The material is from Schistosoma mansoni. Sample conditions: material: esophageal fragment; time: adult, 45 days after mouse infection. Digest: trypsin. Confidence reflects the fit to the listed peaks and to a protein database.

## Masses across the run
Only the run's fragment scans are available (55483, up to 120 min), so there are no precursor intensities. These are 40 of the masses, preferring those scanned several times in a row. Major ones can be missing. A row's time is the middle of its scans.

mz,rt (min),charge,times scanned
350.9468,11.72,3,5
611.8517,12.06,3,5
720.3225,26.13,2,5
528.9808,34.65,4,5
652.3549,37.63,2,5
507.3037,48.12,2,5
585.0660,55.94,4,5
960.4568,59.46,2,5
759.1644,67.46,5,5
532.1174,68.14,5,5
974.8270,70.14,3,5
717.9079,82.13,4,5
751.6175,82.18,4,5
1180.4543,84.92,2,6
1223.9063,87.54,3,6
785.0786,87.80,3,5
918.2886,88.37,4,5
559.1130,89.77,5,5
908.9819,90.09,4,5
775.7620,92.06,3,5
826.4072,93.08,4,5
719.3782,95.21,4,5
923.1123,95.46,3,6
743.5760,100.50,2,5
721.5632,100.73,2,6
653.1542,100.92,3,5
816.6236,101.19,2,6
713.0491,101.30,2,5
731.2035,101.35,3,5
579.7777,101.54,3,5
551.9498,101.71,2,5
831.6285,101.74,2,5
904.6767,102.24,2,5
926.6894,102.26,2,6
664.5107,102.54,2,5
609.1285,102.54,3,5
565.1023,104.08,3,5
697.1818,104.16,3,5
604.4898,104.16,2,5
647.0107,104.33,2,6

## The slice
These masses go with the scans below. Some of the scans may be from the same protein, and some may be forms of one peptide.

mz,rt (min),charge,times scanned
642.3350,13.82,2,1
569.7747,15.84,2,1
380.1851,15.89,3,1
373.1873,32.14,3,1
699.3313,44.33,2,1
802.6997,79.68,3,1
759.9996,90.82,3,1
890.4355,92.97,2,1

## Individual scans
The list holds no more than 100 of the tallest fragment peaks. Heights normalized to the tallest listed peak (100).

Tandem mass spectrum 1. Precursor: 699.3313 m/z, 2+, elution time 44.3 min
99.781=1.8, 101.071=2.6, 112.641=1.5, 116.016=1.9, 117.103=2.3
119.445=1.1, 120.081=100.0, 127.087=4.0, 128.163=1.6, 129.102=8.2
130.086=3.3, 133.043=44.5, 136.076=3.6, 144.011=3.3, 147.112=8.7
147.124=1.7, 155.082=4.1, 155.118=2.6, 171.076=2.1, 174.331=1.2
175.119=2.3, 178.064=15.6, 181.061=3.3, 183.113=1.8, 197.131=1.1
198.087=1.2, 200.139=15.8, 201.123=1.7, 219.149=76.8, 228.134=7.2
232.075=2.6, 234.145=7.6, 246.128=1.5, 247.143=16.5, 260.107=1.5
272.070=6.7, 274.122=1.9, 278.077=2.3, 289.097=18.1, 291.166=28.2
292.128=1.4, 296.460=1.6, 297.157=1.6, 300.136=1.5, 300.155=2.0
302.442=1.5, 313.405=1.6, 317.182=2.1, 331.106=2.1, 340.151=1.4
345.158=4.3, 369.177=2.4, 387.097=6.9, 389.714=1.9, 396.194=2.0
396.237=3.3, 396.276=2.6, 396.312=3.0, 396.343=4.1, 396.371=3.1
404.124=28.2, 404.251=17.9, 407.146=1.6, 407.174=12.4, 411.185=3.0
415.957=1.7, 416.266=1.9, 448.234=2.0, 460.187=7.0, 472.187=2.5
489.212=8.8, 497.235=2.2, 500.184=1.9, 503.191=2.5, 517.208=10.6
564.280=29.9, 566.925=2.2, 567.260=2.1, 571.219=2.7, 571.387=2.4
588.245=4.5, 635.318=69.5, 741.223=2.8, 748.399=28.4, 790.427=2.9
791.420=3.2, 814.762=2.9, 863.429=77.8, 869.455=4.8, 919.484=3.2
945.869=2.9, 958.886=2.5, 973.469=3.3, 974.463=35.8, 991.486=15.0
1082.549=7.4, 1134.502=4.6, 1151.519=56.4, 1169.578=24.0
Assignment: FVC(+57.02)QDIAC(+57.02)IGSK - confident, 99%
From: Small ribosomal subunit protein eS17 (G4VH80)
Marked peaks:
120.081 imm F
863.429 y8
219.149 a2
635.318 y6
1151.519 y10
133.043 imm C(cam)
974.463 y9-NH3
564.280 y5
748.399 y7
291.166 y3
404.124 C(+57.02)QD internal
289.097 C(+57.02)Q internal
404.251 y4
247.143 b2
991.486 y9
407.174 b3
517.208 C(+57.02)QDI internal
147.112 y1
129.102 y1-H2O
234.145 y2
460.187 DIAC(+57.02) internal
345.158 IAC(+57.02) internal
973.469 y9-H2O
130.086 y1-NH3
101.071 imm Q
232.075 AC(+57.02) internal
503.191 VC(+57.02)QD internal
567.260 y10-H2O²⁺
300.155 DIA internal
274.122 C(+57.02)I internal
260.107 VC(+57.02) internal
246.128 C(+57.02)I-CO internal

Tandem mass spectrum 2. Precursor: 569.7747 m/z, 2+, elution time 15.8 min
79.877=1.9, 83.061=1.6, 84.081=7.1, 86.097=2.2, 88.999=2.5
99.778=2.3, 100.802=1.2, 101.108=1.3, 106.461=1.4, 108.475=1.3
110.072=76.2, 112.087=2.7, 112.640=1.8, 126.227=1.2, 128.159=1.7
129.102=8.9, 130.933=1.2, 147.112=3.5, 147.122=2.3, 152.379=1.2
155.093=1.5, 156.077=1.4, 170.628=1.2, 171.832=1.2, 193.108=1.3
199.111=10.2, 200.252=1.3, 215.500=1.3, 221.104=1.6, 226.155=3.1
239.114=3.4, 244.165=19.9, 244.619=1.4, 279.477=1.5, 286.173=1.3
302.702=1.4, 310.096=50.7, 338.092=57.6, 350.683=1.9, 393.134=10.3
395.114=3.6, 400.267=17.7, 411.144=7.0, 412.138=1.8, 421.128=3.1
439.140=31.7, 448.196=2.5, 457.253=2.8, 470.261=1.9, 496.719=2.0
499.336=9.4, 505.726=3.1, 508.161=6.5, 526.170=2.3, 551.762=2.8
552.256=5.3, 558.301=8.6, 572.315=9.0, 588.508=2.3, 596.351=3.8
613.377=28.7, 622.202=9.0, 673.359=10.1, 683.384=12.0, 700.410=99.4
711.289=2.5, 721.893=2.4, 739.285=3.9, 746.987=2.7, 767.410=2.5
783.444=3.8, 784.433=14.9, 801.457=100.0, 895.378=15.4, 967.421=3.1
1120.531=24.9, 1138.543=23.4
Assignment: C(+39.99)GHTSNVRPK - likely, 70%
From: Ubiquitin-ribosomal protein eL40 fusion protein (C4QL66), if the peptide is right
Marked peaks:
801.457 y7
700.410 y6
110.072 imm H
338.092 b3
310.096 a3
439.140 b4
613.377 y5
1138.543 precursor
244.165 y2
400.267 y3
895.378 b8
784.433 y7-NH3
683.384 y6-NH3
499.336 y4
622.202 b6-H2O
129.102 y1-H2O
84.081 imm K-NH3
411.144 a4
508.161 b5-H2O
739.285 b7
783.444 y7-H2O
596.351 y5-NH3
147.112 y1
239.114 HT internal
226.155 y2-H2O
421.128 b4-H2O
457.253 SNVR internal
112.087 imm R-NH3
711.289 a7
448.196 b8²⁺
526.170 b5
496.719 b9²⁺
221.104 HT-H2O internal
101.108 imm K

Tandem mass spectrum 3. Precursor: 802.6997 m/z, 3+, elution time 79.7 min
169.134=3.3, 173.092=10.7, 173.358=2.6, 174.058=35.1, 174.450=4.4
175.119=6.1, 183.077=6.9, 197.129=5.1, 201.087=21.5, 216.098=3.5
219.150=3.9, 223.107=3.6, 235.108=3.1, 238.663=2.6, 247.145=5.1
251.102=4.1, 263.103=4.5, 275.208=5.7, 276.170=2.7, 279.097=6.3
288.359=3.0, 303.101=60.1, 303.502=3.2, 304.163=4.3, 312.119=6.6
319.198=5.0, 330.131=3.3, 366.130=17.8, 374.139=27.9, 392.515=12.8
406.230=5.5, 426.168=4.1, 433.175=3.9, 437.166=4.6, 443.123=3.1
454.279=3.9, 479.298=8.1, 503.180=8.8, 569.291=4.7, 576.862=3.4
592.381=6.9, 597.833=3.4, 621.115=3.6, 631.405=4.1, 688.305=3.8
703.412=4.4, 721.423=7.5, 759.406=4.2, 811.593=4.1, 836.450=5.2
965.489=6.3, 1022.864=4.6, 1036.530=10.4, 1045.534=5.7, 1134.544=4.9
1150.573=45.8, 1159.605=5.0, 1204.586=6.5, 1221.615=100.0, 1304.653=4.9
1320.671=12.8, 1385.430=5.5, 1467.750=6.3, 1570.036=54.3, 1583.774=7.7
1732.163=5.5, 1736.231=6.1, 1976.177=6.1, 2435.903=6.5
Assignment: (+42.01)-MEAEASYDFVANAEDELGFKK - confident, 99%
From: Growth factor receptor-bound protein, putative (G4M1G7)
Marked peaks:
1221.615 y11
303.101 b2
1150.573 y10
174.058 b1
374.139 b3
201.087 EA internal
366.130 SYD internal
1320.671 y12
173.092 EA-CO internal
1036.530 y9
503.180 b4
479.298 y4
721.423 y6
183.077 EA-H2O internal
592.381 y5
312.119 EAE-H2O internal
1204.586 y11-NH3
279.097 YD internal
1467.750 y13
965.489 y8
275.208 y2
836.450 y7
247.145 FV internal
437.166 ASYD internal
263.103 DF internal
703.412 y6-H2O
251.102 SY internal
426.168 YDF internal
219.150 FV-CO internal
223.107 SY-CO internal
330.131 EAE internal
235.108 DF-CO internal
276.170 FK internal

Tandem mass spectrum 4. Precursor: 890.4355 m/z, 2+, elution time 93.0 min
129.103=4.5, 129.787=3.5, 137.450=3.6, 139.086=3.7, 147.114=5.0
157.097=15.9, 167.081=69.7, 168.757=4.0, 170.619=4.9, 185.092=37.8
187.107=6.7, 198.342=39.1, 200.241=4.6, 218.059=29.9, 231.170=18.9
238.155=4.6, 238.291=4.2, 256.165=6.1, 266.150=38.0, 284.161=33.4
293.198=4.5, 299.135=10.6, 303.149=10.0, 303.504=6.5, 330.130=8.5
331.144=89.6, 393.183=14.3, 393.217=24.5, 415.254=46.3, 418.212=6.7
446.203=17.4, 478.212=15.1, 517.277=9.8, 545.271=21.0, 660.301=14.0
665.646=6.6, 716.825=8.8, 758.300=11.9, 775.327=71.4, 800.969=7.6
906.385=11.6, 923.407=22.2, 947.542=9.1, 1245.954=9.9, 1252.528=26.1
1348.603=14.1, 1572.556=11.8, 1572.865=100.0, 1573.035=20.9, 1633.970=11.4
Assignment: C(+57.02)GLFPSNFVDDLPSVI - probable, 90%
From: Growth factor receptor-bound protein, putative (G4M1G7)
Marked peaks:
331.144 b3
415.254 y4
266.150 PSV-H2O internal
284.161 PSV internal
218.059 b2
1252.528 b11
923.407 b8
545.271 PSNFV internal
231.170 y2
446.203 FPSN internal
478.212 b4
660.301 PSNFVD internal
906.385 b8-NH3
299.135 PSN internal
303.149 a3
330.130 VDD internal

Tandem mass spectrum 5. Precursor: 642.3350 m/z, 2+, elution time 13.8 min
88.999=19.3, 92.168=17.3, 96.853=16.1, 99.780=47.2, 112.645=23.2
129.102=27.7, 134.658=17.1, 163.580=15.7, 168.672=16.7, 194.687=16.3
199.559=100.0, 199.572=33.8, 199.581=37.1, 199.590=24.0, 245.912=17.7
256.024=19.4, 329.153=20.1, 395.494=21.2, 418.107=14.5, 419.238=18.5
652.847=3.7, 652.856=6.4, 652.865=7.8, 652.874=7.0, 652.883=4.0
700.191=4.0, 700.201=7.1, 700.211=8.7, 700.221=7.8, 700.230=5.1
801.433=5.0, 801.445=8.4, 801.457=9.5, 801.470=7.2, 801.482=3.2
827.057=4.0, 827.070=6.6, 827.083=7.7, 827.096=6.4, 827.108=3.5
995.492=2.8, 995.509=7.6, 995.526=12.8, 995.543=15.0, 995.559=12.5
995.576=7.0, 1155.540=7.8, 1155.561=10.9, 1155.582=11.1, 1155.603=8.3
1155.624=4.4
Assignment: KC(+57.02)GHTSNVRPK - probable, 90%
From: Ubiquitin-ribosomal protein eL40 fusion protein (C4QL66)
Marked peaks:
129.102 y1-H2O
995.543 y9
1155.561 y10
801.457 y7

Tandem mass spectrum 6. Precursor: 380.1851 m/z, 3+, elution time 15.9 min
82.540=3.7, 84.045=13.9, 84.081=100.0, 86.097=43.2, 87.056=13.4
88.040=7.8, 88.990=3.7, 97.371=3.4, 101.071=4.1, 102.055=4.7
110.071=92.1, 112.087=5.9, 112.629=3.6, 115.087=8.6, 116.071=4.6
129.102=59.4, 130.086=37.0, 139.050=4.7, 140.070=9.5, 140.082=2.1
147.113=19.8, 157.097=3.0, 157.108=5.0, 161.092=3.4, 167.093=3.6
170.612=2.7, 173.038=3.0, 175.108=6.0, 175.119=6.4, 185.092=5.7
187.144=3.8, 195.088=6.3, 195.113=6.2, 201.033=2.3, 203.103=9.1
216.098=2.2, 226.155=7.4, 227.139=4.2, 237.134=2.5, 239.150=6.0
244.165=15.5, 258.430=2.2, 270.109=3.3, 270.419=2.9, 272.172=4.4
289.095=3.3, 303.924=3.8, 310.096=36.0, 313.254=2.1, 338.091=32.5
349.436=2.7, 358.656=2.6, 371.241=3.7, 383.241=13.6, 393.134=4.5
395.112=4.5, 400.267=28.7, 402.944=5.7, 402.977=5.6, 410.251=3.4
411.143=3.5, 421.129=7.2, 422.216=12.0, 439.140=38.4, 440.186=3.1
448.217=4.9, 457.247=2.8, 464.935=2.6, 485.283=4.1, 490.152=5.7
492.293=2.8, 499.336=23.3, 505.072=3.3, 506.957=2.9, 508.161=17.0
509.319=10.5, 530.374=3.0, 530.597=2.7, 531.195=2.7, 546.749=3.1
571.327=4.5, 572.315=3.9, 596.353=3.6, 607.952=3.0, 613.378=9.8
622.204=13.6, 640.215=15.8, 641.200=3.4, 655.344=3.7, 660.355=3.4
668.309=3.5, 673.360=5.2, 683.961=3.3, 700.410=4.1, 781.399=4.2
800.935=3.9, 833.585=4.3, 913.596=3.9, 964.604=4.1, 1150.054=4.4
Assignment: C(+39.99)GHTSNVRPK - likely, 75%
From: Ubiquitin-ribosomal protein eL40 fusion protein (C4QL66), if the peptide is right
Marked peaks:
84.081 imm K-NH3
110.071 imm H
129.102 y1-H2O
439.140 b4
130.086 y1-NH3
310.096 a3
338.091 b3
400.267 y3
499.336 y4
147.113 y1
508.161 b5-H2O
640.215 b6
244.165 y2
383.241 y3-NH3
622.204 b6-H2O
87.056 imm N
613.378 y5
226.155 y2-H2O
421.129 b4-H2O
195.088 GH internal
112.087 imm R-NH3
227.139 y2-NH3
700.410 y6
596.353 y5-NH3
167.093 GH-CO internal
411.143 a4
440.186 HTSN internal
173.038 a2
201.033 b2

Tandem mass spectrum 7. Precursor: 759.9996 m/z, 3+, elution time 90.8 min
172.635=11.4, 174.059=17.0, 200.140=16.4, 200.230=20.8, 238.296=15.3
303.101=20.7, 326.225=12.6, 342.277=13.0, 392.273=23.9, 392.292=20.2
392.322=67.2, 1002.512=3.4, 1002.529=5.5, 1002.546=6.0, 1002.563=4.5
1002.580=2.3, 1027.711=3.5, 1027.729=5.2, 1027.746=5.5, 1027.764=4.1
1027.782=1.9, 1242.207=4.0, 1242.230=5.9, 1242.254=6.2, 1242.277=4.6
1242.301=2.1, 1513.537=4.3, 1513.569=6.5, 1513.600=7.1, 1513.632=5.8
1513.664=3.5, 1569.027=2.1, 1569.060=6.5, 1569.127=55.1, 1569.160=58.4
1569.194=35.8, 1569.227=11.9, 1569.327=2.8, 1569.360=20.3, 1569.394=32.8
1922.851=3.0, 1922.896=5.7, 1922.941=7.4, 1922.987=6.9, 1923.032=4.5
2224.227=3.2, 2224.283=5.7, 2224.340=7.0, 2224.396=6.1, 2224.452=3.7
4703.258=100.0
Assignment: (+42.01)-MEAEASYDFVANAEDELGFK - possible, 60%
From: Growth factor receptor-bound protein, putative (G4M1G7), if the peptide is right
Marked peaks:
303.101 b2
174.059 b1

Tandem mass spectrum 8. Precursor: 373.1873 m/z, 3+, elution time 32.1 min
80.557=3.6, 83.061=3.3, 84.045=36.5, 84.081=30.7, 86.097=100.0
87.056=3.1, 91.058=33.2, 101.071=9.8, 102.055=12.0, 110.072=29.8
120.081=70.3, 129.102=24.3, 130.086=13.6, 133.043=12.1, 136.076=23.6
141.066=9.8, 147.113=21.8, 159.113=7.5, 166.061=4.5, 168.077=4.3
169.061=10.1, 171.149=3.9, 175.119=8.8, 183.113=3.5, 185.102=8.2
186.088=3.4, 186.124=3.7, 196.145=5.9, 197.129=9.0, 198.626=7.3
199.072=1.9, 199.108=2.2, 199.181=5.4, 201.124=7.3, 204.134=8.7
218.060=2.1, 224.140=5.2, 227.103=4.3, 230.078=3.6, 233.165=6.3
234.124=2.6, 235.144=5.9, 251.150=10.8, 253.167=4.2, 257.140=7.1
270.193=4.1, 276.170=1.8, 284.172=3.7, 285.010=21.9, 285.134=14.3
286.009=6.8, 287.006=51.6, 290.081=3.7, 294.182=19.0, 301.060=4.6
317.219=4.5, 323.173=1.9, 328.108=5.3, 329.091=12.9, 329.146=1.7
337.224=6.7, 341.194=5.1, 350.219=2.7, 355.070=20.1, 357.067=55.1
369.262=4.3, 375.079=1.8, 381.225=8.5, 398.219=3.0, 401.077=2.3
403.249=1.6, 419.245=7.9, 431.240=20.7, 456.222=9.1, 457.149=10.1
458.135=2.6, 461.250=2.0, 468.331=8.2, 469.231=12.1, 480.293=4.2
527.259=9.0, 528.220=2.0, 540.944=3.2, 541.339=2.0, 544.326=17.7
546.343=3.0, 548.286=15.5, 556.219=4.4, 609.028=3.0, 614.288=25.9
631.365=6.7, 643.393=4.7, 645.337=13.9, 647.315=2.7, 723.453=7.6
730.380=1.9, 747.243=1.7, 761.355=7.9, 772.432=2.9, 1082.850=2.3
Assignment: QGC(+57.02)EVLHFK - confident, 99%
From: Growth factor receptor-bound protein, putative (G4M1G7)
Marked peaks:
86.097 imm L/I
120.081 imm F
84.045 imm E-H2O
84.081 imm K-NH3
110.072 imm H
129.102 y1-H2O
147.113 y1
431.240 y3
294.182 y2
544.326 y4
130.086 y1-NH3
329.091 b3-NH3
133.043 imm C(cam)
102.055 imm E
457.149 b4-H2O
169.061 b2-NH3
101.071 a1
328.108 b3-H2O
643.393 y5
556.219 b5-H2O
168.077 b2-H2O
186.088 b2
398.219 LHF internal
772.432 y6
350.219 VLH internal
458.135 b4-NH3
276.170 y2-H2O

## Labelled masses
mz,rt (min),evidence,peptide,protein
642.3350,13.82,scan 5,KC(+57.02)GHTSNVRPK,Ubiquitin-ribosomal protein eL40 fusion protein (C4QL66)
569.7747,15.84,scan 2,C(+39.99)GHTSNVRPK (uncertain),"Ubiquitin-ribosomal protein eL40 fusion protein (C4QL66), if the peptide is right"
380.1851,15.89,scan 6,C(+39.99)GHTSNVRPK (uncertain),"Ubiquitin-ribosomal protein eL40 fusion protein (C4QL66), if the peptide is right"
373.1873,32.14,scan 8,QGC(+57.02)EVLHFK,"Growth factor receptor-bound protein, putative (G4M1G7)"
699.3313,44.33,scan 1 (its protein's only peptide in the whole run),FVC(+57.02)QDIAC(+57.02)IGSK,Small ribosomal subunit protein eS17 (G4VH80) (rests on one peptide)
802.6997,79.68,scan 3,(+42.01)-MEAEASYDFVANAEDELGFKK,"Growth factor receptor-bound protein, putative (G4M1G7)"
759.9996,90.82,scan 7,(+42.01)-MEAEASYDFVANAEDELGFK (uncertain),"Growth factor receptor-bound protein, putative (G4M1G7), if the peptide is right"
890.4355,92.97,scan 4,C(+57.02)GLFPSNFVDDLPSVI,"Growth factor receptor-bound protein, putative (G4M1G7)"

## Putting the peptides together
- Scans 3, 4 and 8: 3 peptides of Growth factor receptor-bound protein, putative (G4M1G7). These scans cover residues 1-21, 109-117 and 219-234 of its 234 residues. Scan 7 may belong here too.